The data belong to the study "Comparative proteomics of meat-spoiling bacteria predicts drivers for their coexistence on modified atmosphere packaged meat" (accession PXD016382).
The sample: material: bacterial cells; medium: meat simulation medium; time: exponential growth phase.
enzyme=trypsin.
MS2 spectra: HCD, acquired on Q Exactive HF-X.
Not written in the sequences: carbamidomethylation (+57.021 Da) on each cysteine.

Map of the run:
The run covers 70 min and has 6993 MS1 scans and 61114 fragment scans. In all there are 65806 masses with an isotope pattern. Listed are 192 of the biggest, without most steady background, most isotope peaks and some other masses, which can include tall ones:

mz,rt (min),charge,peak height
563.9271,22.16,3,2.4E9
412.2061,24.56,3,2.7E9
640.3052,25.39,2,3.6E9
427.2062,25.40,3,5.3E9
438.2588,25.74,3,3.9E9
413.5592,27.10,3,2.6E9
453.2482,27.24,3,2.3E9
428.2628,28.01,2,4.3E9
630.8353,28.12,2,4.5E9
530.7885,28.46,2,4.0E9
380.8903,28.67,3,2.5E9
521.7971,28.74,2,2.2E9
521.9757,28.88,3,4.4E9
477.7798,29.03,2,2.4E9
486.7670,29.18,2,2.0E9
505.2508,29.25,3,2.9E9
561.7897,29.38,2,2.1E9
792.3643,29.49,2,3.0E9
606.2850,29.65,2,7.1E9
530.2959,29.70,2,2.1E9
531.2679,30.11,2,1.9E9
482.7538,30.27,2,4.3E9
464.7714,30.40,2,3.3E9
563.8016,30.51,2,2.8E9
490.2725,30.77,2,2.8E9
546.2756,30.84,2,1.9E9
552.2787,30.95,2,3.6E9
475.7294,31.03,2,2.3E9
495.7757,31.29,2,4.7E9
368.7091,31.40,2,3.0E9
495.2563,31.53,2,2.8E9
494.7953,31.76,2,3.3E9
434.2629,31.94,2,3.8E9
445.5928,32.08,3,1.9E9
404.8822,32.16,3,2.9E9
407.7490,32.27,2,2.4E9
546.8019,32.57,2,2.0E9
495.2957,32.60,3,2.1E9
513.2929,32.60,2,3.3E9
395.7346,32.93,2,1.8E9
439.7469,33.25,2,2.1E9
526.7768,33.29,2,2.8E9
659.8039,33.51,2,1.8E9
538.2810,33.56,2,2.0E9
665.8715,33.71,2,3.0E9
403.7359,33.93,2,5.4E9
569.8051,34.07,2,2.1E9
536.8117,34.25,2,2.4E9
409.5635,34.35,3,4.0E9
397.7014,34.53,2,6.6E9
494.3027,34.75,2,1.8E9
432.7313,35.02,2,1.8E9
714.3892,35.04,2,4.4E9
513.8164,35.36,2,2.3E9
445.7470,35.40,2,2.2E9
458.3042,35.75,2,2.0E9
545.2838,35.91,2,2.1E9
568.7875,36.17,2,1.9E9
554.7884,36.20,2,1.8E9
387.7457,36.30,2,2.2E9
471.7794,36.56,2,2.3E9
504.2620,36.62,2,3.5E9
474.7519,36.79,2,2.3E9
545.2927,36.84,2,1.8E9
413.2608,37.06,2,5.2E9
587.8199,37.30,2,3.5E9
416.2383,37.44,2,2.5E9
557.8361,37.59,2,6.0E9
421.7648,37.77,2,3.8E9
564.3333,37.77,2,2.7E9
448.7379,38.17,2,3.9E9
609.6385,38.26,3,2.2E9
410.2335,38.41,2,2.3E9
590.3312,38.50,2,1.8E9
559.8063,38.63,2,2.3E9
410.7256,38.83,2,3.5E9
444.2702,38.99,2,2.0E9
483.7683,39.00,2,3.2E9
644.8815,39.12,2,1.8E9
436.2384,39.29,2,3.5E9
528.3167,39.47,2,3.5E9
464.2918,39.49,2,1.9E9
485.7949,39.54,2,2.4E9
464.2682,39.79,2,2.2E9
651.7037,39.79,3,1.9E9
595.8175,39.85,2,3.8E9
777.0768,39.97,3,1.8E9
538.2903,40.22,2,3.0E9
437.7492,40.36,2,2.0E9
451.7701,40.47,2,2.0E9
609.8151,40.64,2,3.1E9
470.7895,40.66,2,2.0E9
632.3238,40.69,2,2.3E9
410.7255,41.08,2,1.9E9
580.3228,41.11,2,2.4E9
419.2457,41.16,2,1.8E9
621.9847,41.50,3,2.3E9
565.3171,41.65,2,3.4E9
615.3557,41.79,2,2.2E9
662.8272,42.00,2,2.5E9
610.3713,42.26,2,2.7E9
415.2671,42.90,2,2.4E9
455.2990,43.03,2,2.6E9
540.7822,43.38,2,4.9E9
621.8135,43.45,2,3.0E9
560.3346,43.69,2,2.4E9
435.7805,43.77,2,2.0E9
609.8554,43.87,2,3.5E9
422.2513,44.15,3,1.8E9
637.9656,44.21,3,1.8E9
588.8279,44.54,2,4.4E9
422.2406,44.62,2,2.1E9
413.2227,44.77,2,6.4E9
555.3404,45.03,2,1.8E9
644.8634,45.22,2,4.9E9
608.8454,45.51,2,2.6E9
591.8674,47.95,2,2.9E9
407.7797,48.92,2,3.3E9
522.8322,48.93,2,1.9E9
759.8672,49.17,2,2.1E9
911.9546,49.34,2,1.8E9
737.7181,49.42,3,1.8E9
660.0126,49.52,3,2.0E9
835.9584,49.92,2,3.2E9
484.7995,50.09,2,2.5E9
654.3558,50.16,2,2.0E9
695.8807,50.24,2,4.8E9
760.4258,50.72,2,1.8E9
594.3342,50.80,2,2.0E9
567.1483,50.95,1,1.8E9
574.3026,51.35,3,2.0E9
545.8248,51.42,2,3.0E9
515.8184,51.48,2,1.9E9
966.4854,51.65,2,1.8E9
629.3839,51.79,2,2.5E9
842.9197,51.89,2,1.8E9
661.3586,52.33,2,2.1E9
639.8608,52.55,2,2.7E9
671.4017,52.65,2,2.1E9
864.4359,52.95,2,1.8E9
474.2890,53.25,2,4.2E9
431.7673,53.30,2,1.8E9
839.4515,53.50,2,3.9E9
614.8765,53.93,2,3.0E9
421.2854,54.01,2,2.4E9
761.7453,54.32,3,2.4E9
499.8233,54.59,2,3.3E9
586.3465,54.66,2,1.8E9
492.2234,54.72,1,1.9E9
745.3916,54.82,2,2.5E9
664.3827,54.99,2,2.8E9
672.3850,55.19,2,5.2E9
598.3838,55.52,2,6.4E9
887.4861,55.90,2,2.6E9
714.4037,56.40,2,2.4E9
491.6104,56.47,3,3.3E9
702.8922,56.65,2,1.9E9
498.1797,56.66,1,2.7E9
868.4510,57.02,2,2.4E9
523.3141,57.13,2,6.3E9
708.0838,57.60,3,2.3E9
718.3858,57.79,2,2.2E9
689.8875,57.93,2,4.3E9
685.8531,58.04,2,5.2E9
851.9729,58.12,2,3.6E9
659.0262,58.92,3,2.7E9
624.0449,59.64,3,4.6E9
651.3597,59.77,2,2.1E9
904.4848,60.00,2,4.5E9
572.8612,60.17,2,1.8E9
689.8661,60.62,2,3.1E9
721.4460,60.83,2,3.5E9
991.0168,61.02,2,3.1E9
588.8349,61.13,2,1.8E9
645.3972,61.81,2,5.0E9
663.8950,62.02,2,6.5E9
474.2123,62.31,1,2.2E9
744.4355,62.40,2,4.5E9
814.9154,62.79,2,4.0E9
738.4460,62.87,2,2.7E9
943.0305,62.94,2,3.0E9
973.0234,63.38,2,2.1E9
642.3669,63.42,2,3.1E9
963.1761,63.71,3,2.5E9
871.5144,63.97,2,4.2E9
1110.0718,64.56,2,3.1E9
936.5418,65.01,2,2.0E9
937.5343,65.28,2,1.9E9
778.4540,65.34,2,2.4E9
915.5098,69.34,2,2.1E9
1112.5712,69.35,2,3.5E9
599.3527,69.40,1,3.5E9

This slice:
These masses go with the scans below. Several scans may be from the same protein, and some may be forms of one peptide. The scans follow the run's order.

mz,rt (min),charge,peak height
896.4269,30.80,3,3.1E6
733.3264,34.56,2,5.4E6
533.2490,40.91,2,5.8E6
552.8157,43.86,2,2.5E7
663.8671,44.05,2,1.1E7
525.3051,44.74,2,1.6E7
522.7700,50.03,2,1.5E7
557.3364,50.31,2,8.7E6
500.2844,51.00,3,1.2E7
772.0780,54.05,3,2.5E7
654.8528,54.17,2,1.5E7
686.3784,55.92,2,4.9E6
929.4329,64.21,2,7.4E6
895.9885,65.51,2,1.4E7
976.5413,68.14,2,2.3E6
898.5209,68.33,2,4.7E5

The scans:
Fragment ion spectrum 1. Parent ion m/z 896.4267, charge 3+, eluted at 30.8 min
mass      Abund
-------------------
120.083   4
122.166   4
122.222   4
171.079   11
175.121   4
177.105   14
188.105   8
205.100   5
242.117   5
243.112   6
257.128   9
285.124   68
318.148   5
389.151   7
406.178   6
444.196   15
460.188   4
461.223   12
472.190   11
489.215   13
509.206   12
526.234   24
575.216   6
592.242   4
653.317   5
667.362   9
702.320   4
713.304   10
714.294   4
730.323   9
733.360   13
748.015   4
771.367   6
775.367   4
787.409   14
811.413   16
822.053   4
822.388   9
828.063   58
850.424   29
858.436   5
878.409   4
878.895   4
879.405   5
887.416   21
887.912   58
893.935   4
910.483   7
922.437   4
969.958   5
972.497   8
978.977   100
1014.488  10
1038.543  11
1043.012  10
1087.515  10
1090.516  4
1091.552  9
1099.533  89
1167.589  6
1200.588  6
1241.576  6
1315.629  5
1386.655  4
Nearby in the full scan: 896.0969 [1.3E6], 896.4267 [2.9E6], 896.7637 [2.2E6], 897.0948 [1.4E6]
Peak annotations: no assignments
Potential peptides: unidentified

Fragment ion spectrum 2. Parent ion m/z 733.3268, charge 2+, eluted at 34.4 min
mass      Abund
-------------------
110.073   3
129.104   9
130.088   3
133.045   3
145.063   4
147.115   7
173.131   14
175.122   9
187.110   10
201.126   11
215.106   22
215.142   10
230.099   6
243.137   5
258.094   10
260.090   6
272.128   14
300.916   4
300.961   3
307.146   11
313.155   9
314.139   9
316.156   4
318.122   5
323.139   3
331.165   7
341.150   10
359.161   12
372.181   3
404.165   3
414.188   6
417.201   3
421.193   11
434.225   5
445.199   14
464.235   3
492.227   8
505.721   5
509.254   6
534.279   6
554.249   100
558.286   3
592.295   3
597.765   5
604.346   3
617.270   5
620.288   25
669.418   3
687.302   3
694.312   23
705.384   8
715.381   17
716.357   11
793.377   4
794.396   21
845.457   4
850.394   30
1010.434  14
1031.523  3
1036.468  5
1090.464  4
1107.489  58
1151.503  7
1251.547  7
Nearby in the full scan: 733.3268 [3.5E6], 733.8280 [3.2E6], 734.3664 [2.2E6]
Peak annotations: 147.115: y1 +K; 307.146: y2 +C; 421.193: y3 +N; 534.279: y4 +L; 694.312: y5 +C; 793.377: y6 +V; 850.394: y7 +G; 1010.434: y8 +C; 505.721: y8 2+; 1107.489: y9 +P; 554.249: y9 2+; 597.765: y10 2+ +S; 1251.547: y11 +G; 215.106: b2 +VD; 272.128: b3 +G; 359.161: b4 +S; 129.104: y1-H2O; 130.088: y1-NH3; 404.165: y3-NH3; 1090.464: y9-NH3; 617.270: y11-H2O 2+; 341.150: b4-H2O; 187.110: a2; 331.165: a4; 145.063: internal-GS; 230.099: internal-PC-CO; 258.094: internal-PC; 260.090: internal-DGS; 414.188: internal-PCGV; 687.302: internal-PCGVCL; 133.045: C(cam) immonium
Potential peptides:
1. VDGSPCGVCLNCK - confident, 99%
Source protein: DNA polymerase III subunit delta (holB, A0AAW8R9U1)

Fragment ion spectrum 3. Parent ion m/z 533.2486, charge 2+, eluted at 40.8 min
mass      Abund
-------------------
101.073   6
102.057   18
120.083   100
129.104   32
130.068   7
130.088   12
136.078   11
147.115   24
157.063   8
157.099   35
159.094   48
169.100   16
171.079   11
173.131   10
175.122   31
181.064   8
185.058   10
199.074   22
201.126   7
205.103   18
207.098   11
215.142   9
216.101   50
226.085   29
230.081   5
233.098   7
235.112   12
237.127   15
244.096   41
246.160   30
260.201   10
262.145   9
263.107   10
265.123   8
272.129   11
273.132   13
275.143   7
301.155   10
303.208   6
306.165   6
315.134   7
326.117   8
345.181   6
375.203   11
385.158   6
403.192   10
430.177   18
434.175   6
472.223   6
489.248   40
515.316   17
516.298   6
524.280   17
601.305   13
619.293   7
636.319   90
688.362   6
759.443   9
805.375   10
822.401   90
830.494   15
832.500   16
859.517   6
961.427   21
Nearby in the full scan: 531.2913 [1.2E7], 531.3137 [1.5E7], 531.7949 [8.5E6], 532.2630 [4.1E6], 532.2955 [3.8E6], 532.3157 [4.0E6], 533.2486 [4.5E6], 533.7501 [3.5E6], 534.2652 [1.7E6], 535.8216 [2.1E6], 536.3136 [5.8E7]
Peak annotations: 175.122: y1 +R; 246.160: y2 +A; 375.203: y3 +E; 489.248: y4 +N; 636.319: y5 +F; 822.401: y6 +W; 244.096: b2 +NE; 430.177: b3 +W; 472.223: y4-NH3; 619.293: y5-NH3; 805.375: y6-NH3; 403.192: y6-NH3 2+; 226.085: b2-H2O; 216.101: a2; 315.134: internal-NEA; 102.057: E immonium; 120.083: F immonium; 159.094: W immonium
Potential peptides:
1. NEWFNEAR - confident, 99%
Source protein: DNA polymerase III subunit delta (holB, A0AAW8R9U1)

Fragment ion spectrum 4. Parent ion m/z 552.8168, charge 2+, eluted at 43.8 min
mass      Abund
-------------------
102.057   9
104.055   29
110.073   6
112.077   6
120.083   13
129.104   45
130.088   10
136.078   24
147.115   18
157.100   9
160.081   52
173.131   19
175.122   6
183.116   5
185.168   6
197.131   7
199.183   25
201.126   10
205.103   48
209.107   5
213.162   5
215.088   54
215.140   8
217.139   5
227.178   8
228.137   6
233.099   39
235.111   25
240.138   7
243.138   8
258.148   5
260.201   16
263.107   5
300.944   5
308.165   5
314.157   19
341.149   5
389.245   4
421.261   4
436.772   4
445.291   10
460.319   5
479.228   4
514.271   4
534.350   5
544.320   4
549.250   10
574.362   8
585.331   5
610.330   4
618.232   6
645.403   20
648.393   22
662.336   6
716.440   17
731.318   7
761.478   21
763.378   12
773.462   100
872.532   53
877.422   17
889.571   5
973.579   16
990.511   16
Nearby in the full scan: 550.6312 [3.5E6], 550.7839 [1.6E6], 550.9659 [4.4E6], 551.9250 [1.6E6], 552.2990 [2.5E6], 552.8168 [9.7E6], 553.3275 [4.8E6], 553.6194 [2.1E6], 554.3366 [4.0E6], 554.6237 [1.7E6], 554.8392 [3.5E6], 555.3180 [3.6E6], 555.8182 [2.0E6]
Peak annotations: 147.115: y1 +K; 260.201: y2 +L; 460.319: y4 +SL; 574.362: y5 +N; 645.403: y6 +A; 716.440: y7 +A; 773.462: y8 +G; 872.532: y9 +V; 436.772: y9 2+; 973.579: y10 +T; 233.099: b2 +MT; 129.104: y1-H2O; 130.088: y1-NH3; 215.088: b2-H2O; 314.157: b3-H2O; 205.103: a2; 157.100: internal-VG; 173.131: internal-TV-CO; 183.116: internal-TV-H2O; 199.183: internal-LL-CO; 201.126: internal-TV; 227.178: internal-LL; 228.137: internal-VGA; 240.138: internal-TVG-H2O; 258.148: internal-TVG; 104.055: M immonium
Potential peptides:
1. MTVGAANSLLK - confident, 99%
Source protein: DNA polymerase III subunit delta (holB, A0AAW8R9U1)

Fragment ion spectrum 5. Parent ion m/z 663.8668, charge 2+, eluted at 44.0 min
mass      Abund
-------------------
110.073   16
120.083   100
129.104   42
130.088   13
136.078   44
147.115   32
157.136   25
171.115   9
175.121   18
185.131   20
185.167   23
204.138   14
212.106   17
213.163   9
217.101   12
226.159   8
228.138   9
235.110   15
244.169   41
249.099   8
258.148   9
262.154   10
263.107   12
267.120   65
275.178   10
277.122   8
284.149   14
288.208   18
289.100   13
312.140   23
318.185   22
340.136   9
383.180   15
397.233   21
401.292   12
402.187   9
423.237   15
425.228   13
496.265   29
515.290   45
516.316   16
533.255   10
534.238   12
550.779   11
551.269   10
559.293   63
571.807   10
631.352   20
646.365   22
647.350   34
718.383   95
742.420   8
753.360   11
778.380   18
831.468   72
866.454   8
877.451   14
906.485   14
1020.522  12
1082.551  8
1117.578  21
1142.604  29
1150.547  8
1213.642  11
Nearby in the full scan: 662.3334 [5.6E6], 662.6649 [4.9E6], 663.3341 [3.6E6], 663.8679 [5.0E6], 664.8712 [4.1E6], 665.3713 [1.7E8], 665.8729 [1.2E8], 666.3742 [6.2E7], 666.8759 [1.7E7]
Peak annotations: 147.115: y1 +K; 244.169: y2 +P; 289.100: b2 +CQ; 402.187: b3 +L; 1082.551: b9; 129.104: y1-H2O; 130.088: y1-NH3; 226.159: y2-H2O; 110.073: H immonium; 120.083: F immonium
Potential peptides:
1. CQLVHFSPLPK picked at isotope +1 - doubtful, 25%
Source protein: DNA polymerase III subunit delta (holB, A0AAW8R9U1), if the peptide is right

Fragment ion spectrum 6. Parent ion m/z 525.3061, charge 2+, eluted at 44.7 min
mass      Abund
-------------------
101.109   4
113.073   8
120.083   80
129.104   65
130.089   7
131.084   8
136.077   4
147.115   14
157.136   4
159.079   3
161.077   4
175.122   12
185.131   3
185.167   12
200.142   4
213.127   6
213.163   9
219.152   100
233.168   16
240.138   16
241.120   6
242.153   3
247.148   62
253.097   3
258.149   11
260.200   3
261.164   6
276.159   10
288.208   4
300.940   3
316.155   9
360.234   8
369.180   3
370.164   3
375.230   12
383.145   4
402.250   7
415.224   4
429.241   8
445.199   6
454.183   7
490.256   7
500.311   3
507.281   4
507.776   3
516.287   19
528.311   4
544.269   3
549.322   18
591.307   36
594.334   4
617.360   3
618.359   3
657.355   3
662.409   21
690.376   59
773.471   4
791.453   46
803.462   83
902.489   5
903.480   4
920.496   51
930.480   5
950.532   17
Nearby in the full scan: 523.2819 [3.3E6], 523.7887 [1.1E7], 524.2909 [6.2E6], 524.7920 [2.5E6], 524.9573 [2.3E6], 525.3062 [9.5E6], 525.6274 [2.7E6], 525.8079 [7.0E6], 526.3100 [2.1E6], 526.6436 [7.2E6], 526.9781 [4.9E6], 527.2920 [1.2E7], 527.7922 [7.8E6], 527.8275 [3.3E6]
Peak annotations: 147.115: y1 +K; 276.159: y2 +E; 375.230: y3 +V; 490.256: y4 +D; 591.307: y5 +T; 690.376: y6 +V; 803.462: y7 +I; 950.532: y8 +F; 247.148: b2 +VF; 360.234: b3 +I; 129.104: y1-H2O; 130.089: y1-NH3; 258.149: y2-H2O; 219.152: a2; 185.167: internal-IV-CO; 213.163: internal-IV; 233.168: internal-FI-CO; 261.164: internal-FI; 316.155: internal-VTD; 415.224: internal-VTDV; 429.241: internal-IVTD; 445.199: internal-TDVE; 101.109: K immonium; 120.083: F immonium
Potential peptides:
1. VFIVTDVEK - confident, 99%
Source protein: DNA polymerase III subunit delta (holB, A0AAW8R9U1)

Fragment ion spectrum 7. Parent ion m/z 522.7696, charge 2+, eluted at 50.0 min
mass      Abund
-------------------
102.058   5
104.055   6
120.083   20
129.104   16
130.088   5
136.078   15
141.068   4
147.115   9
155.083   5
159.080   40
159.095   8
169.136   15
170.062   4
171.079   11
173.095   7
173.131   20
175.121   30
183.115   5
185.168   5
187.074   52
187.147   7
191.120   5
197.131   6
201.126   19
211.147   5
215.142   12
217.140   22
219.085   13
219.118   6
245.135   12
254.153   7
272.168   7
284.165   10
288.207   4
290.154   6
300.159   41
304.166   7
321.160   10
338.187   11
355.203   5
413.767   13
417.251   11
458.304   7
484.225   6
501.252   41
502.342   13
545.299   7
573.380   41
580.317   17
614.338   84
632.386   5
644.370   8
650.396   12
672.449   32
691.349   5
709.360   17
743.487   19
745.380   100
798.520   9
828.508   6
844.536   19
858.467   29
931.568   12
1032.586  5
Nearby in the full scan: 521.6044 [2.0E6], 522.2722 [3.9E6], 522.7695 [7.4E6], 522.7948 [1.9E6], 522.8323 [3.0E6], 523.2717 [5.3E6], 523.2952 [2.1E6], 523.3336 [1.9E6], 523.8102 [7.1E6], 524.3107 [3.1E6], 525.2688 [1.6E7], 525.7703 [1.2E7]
Peak annotations: 175.121: y1 +R; 338.187: y2 +Y; 501.252: y3 +Y; 614.338: y4 +L; 745.380: y5 +M; 858.467: y6 +L; 187.074: b2 +DA; 300.159: b3 +L; 321.160: y2-NH3; 484.225: y3-NH3; 159.080: a2; 272.168: a3; 217.140: internal-LM-CO; 245.135: internal-LM; 104.055: M immonium; 136.078: Y immonium
Potential peptides:
1. DALMLYYR - confident, 99%
Source protein: DNA polymerase III subunit delta (holB, A0AAW8R9U1)
Likely interfering peptide: LSTAVATILR/2 at m/z 522.83, with 201.126: b2; 288.207: y2; 502.342: y4; 573.380: y5; 644.370: b7; 672.449: y6; 743.487: y7; 844.536: y8; 931.568: y9

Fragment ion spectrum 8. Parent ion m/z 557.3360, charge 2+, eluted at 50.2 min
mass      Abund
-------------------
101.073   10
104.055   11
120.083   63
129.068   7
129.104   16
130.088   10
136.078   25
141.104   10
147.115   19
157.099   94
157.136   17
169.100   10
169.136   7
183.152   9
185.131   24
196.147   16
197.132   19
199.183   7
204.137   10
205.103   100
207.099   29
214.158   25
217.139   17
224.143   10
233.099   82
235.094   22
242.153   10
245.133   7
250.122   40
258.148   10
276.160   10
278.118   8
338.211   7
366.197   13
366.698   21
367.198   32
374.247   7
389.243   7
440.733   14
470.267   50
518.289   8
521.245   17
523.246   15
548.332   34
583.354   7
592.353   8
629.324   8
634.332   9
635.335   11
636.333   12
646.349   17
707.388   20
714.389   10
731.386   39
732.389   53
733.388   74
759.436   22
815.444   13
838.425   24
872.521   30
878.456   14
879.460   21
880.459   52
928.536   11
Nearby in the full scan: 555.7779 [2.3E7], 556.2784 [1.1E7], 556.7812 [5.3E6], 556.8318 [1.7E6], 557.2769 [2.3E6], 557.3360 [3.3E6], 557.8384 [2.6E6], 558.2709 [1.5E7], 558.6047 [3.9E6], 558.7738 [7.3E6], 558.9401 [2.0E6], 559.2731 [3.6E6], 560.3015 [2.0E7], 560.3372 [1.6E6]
Peak annotations: 147.115: y1 +K; 276.160: y2 +E; 389.243: y3 +L; 518.289: y4 +E; 646.349: y5 +Q; 759.436: y6 +L; 872.521: y7 +L; 242.153: b2 +QI; 129.104: y1-H2O; 130.088: y1-NH3; 258.148: y2-H2O; 629.324: y5-NH3; 224.143: b2-H2O; 338.211: b3-NH3; 101.073: a1; 214.158: a2; 548.332: parent-H2O 2+
Potential peptides:
1. QILLQELEK - confident, 99%
Source protein: DNA polymerase III subunit delta (holB, A0AAW8R9U1)
Likely interfering peptide: TMFPLGGMEK/2 at m/z 555.78, with 233.099: b2; 521.245: y5; 634.332: y6; 731.386: y7; 878.456: y8

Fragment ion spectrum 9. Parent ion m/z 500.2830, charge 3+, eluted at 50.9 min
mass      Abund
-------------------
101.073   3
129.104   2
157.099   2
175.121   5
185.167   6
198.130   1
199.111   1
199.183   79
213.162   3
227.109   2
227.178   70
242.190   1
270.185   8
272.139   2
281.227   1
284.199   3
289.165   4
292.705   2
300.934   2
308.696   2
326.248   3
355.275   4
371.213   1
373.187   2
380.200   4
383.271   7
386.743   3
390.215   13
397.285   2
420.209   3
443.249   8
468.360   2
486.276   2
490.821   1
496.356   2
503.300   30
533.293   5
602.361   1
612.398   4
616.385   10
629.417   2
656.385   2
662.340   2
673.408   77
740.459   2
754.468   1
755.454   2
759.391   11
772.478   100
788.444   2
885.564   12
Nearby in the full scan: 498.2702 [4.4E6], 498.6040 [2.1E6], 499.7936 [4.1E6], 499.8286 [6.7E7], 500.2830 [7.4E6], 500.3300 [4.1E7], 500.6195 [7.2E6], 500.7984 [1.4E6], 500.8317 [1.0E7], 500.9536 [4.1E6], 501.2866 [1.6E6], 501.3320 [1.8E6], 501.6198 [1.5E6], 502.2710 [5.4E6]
Peak annotations: 175.121: y1 +R; 289.165: y2 +N; 420.209: y3 +M; 533.293: y4 +L; 662.340: y5 +E; 759.391: y6 +P; 380.200: y6 2+; 242.190: b2 +KL; 612.398: b5 +AWL; 740.459: b6 +Q; 272.139: y2-NH3; 101.073: Q immonium
Potential peptides:
1. KLAWLQPELMNR - fairly confident, 90%
Source protein: DNA polymerase III subunit delta (holB, A0AAW8R9U1)
Likely interfering peptide: ILVGILTNR/2 at m/z 499.83, with 227.178: b2; 326.248: b3; 383.271: b4; 390.215: y3; 496.356: b5; 503.300: y4; 616.385: y5; 673.408: y6; 772.478: y7; 885.564: y8

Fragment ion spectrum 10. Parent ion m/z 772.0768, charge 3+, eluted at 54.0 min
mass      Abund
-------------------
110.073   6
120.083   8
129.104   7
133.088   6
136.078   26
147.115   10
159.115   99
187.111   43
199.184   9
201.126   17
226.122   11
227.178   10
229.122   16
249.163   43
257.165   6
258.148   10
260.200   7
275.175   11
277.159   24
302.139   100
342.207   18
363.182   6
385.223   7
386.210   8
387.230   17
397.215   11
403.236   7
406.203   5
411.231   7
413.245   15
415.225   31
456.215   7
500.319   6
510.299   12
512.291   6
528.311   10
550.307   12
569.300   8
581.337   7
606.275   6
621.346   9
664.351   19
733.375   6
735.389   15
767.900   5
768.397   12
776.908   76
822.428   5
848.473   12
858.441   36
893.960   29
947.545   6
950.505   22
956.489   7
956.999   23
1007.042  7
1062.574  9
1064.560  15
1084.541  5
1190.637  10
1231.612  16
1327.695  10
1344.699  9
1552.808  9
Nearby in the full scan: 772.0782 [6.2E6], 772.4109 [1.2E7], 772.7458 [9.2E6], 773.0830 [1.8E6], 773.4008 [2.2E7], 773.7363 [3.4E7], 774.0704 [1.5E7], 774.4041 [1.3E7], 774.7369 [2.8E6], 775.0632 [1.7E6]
Peak annotations: 147.115: y1 +K; 275.175: y2 +Q; 403.236: y3 +Q; 550.307: y4 +F; 621.346: y5 +A; 735.389: y6 +N; 848.473: y7 +L; 947.545: y8 +V; 1062.574: y9 +D; 1190.637: y10 +Q; 1327.695: y11 +H; 664.351: y11 2+; 1552.808: y13 +PQ; 776.908: y13 2+; 858.441: y14 2+ +Y; 893.960: y15 2+ +A; 950.505: y16 2+ +L; 1007.042: y17 2+ +L; 1064.560: y18 2+ +D; 187.111: b2 +SV; 302.139: b3 +D; 415.225: b4 +L; 528.311: b5 +L; 956.489: b17 2+; 129.104: y1-H2O; 257.165: y2-H2O; 258.148: y2-NH3; 385.223: y3-H2O; 386.210: y3-NH3; 767.900: y13-H2O 2+; 768.397: y13-NH3 2+; 397.215: b4-H2O; 510.299: b5-H2O; 581.337: b6-H2O; 159.115: a2; 387.230: a4; 199.184: internal-LL-CO; 201.126: internal-DL-CO; 226.122: internal-PQ; 227.178: internal-LL; 229.122: internal-DL; 342.207: internal-DLL; 363.182: internal-PQH; 413.245: internal-DLLA; 606.275: internal-PQHQD; 110.073: H immonium; 120.083: F immonium; 136.078: Y immonium
Potential peptides:
1. SVDLLAYPQHQDVLNAFQQK - confident, 99%
Source protein: a variant or close relative of DNA polymerase III subunit delta (holB, A0AAW8R9U1)

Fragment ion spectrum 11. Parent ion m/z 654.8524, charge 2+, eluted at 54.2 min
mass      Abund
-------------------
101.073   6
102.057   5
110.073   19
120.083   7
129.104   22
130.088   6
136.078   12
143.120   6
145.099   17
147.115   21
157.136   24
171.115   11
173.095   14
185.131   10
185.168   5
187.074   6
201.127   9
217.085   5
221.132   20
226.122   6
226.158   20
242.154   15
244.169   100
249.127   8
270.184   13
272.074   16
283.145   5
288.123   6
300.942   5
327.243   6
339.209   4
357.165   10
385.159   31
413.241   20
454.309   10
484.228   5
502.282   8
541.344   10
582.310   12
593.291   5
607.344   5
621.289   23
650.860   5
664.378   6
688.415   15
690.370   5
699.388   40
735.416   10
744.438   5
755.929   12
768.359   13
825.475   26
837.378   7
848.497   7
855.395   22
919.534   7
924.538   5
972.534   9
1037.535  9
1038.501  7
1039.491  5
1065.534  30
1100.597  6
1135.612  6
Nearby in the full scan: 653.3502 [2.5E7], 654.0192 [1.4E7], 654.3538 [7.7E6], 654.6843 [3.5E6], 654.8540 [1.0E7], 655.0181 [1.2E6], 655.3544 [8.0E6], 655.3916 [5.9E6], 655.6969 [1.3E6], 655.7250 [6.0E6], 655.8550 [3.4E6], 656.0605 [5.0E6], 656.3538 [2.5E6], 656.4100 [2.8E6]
Peak annotations: 147.115: y1 +K; 244.169: y2 +P; 454.309: y4 +PL; 541.344: y5 +S; 688.415: y6 +F; 825.475: y7 +H; 413.241: y7 2+; 924.538: y8 +V; 272.074: b2 +CQ(-nh3); 385.159: b3 +L; 484.228: b4 +V; 621.289: b5 +H; 768.359: b6 +F; 855.395: b7 +S; 1065.534: b9 +PL; 129.104: y1-H2O; 130.088: y1-NH3; 226.158: y2-H2O; 837.378: b7-H2O; 357.165: a3; 593.291: a5; 1037.535: a9; 110.073: H immonium; 120.083: F immonium
Potential peptides:
1. CQ(-nh3)LVHFSPLPK - leaning, 75%
Source protein: DNA polymerase III subunit delta (holB, A0AAW8R9U1), if the peptide is right

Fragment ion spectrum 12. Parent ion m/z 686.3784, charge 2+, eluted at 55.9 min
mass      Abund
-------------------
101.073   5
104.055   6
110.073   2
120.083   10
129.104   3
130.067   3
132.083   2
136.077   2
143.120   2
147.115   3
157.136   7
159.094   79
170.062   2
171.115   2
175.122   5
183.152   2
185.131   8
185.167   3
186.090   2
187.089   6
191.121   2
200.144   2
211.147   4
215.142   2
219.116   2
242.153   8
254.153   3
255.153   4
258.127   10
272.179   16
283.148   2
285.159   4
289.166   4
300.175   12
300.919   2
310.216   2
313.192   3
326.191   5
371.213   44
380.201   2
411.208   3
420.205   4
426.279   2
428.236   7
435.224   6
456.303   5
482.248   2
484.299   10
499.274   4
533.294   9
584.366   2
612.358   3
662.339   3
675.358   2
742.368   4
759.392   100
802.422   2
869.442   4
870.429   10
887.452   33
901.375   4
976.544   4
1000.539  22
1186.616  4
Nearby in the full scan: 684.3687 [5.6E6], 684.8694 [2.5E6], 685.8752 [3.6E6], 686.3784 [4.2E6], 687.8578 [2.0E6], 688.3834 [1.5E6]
Peak annotations: 175.122: y1 +R; 289.166: y2 +N; 420.205: y3 +M; 533.294: y4 +L; 662.339: y5 +E; 759.392: y6 +P; 380.201: y6 2+; 887.452: y7 +Q; 1000.539: y8 +L; 1186.616: y9 +W; 185.131: b2 +LA; 371.213: b3 +W; 484.299: b4 +L; 612.358: b5 +Q; 742.368: y6-NH3; 869.442: y7-H2O; 870.429: y7-NH3; 435.224: y7-H2O 2+; 157.136: a2; 456.303: a4; 584.366: a5; 242.153: internal-LQ; 258.127: internal-AW; 272.179: internal-WL-CO; 300.175: internal-WL; 428.236: internal-WLQ; 499.274: internal-AWLQ; 101.073: Q immonium; 104.055: M immonium; 159.094: W immonium
Potential peptides:
1. LAWLQPELMNR picked at isotope +1 - confident, 99%
Source protein: DNA polymerase III subunit delta (holB, A0AAW8R9U1)

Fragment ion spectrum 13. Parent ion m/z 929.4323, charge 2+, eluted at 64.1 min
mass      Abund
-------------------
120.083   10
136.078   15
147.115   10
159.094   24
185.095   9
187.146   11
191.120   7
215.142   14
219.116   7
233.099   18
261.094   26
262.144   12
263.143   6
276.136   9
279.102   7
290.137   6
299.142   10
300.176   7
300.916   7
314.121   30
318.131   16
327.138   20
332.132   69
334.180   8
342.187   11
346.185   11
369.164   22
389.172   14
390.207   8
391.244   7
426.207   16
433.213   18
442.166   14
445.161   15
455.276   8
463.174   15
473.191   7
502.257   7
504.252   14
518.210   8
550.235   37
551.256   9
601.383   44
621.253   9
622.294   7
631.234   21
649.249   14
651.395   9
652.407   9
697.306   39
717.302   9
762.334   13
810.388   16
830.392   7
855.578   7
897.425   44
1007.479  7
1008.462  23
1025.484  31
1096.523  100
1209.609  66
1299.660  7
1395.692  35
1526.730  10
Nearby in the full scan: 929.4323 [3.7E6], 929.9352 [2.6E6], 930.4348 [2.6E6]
Peak annotations: 147.115: y1 +K; 262.144: y2 +D; 390.207: y3 +Q; 550.235: y4 +C; 697.306: y5 +F; 810.388: y6 +L; 897.425: y7 +S; 1025.484: y8 +Q; 1096.523: y9 +A; 1209.609: y10 +L; 1395.692: y11 +W; 1526.730: y12 +M; 261.094: b2 +EM; 332.132: b3 +A; 463.174: b4 +M; 762.334: b6 +WL; 1007.479: y8-H2O; 1008.462: y8-NH3; 314.121: b3-H2O; 445.161: b4-H2O; 233.099: a2; 290.137: internal-MW-CO; 300.176: internal-WL; 318.131: internal-MW; 389.172: internal-AMW; 502.257: internal-AMWL; 120.083: F immonium; 159.094: W immonium
Potential peptides:
1. EMAMWLAQSLFCQDK - confident, 99%
Source protein: DNA polymerase III subunit delta (holB, A0AAW8R9U1)

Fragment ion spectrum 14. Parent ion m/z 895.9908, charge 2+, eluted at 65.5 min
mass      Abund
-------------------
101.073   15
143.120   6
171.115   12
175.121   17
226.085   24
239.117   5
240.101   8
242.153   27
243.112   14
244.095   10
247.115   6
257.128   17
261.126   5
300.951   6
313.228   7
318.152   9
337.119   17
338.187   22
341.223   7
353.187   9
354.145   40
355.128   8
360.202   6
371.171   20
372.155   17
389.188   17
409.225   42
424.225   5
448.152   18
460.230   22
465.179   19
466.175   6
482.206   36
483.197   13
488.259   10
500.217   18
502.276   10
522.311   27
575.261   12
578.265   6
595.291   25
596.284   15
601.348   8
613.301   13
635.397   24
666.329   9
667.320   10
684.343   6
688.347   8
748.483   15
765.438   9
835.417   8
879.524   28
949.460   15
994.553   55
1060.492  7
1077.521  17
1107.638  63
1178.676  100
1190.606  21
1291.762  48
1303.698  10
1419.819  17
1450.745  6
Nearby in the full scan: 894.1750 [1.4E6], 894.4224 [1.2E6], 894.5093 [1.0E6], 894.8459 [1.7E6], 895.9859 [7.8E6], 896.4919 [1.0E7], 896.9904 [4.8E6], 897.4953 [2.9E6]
Peak annotations: 175.121: y1 +R; 338.187: y2 +Y; 409.225: y3 +A; 522.311: y4 +L; 635.397: y5 +L; 748.483: y6 +L; 879.524: y7 +M; 994.553: y8 +D; 1107.638: y9 +L; 1178.676: y10 +A; 1291.762: y11 +L; 1419.819: y12 +Q; 244.095: b2 +EN; 372.155: b3 +Q; 500.217: b4 +Q; 613.301: b5 +L; 684.343: b6 +A; 765.438: y13-H2O 2+; 226.085: b2-H2O; 354.145: b3-H2O; 355.128: b3-NH3; 482.206: b4-H2O; 595.291: b5-H2O; 666.329: b6-H2O; 667.320: b6-NH3; 243.112: internal-NQ; 257.128: internal-QQ; 371.171: internal-NQQ; 101.073: Q immonium
Potential peptides:
1. ENQQLALDMLLLAYR - confident, 99%
Source protein: DNA polymerase III subunit delta (holB, A0AAW8R9U1)
Likely interfering peptide: VAAVM(ox)ILQNFLDGNRN/2 at m/z 895.98, with 171.115: b2; 242.153: b3; 341.223: b4; 460.230: y4; 488.259: b5; 575.261: y5; 601.348: b6; 688.347: y6; 835.417: y7; 949.460: y8; 1077.521: y9; 1190.606: y10; 1303.698: y11

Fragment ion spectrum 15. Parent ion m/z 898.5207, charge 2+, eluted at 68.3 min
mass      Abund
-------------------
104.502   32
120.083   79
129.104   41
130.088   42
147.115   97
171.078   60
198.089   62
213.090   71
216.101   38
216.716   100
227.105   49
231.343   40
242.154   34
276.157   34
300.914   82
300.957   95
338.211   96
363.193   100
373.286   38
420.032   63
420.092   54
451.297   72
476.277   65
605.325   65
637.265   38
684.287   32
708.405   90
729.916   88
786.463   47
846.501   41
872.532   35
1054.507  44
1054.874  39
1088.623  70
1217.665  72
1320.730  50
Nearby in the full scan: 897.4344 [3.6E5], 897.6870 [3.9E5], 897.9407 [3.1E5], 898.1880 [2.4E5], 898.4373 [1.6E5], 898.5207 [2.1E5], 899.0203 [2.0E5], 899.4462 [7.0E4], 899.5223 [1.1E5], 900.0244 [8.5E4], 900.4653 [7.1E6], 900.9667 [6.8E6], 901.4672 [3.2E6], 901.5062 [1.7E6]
Peak annotations: 147.115: y1 +K; 276.157: y2 +E; 363.193: y3 +S; 476.277: y4 +I; 605.325: y5 +E; 846.501: y7 +KL; 1088.623: y9 +LE; 1217.665: y10 +E; 729.916: y12 2+ +LQ; 786.463: y13 2+ +L; 338.211: b3 +(pyro)-QIL; 451.297: b4 +L; 708.405: b6 +QE; 1320.730: b11; 129.104: y1-H2O; 130.088: y1-NH3; 242.154: internal-LQ
Potential peptides:
1. (pyro)-QILLQELEKLEISEK - confident, 99%
Source protein: DNA polymerase III subunit delta (holB, A0AAW8R9U1)

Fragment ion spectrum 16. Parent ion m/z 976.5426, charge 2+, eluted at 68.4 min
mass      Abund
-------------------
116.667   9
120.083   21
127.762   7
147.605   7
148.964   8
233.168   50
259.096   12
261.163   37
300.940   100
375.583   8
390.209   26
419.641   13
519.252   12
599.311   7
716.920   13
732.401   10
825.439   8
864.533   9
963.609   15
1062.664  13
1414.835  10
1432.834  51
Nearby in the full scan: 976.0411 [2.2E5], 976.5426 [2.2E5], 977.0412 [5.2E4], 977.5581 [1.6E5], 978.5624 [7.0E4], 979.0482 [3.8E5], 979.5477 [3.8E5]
Peak annotations: 864.533: y8; 963.609: y9 +V; 1062.664: y10 +V; 1432.834: y14; 716.920: y14 2+; 261.163: b2 +FL; 390.209: b3 +E; 519.252: b4 +E; 233.168: a2; 259.096: internal-EE; 120.083: F immonium
Potential peptides:
1. FLEEPDGTVVAFLLTTAK picked at isotope +1 - fairly confident, 90%
Source protein: DNA polymerase III subunit delta (holB, A0AAW8R9U1)

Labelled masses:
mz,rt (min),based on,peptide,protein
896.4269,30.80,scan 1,unassigned,-
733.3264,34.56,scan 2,VDGSPCGVCLNCK,holB
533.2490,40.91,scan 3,NEWFNEAR,holB
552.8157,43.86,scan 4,MTVGAANSLLK,holB
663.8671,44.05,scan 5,CQLVHFSPLPK picked at isotope +1 (only a guess),"holB, if the peptide is right"
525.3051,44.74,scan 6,VFIVTDVEK,holB
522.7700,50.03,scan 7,DALMLYYR,holB
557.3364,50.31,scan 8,QILLQELEK,holB
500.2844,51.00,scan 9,KLAWLQPELMNR,holB
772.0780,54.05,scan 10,SVDLLAYPQHQDVLNAFQQK,a variant or close relative of holB
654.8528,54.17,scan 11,CQ(-nh3)LVHFSPLPK (uncertain),"holB, if the peptide is right"
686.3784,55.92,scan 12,LAWLQPELMNR picked at isotope +1,holB
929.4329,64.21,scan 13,EMAMWLAQSLFCQDK,holB
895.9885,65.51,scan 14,ENQQLALDMLLLAYR,holB
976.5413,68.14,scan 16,FLEEPDGTVVAFLLTTAK picked at isotope +1,holB
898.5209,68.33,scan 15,(pyro)-QILLQELEKLEISEK,holB

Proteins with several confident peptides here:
- Scans 2, 3, 4, 6, 7, 8, 9, 10, 12, 13, 14, 15 and 16: 13 peptides of DNA polymerase III subunit delta (holB, A0AAW8R9U1) or of its close relatives. Scans 5 and 11 may belong here too.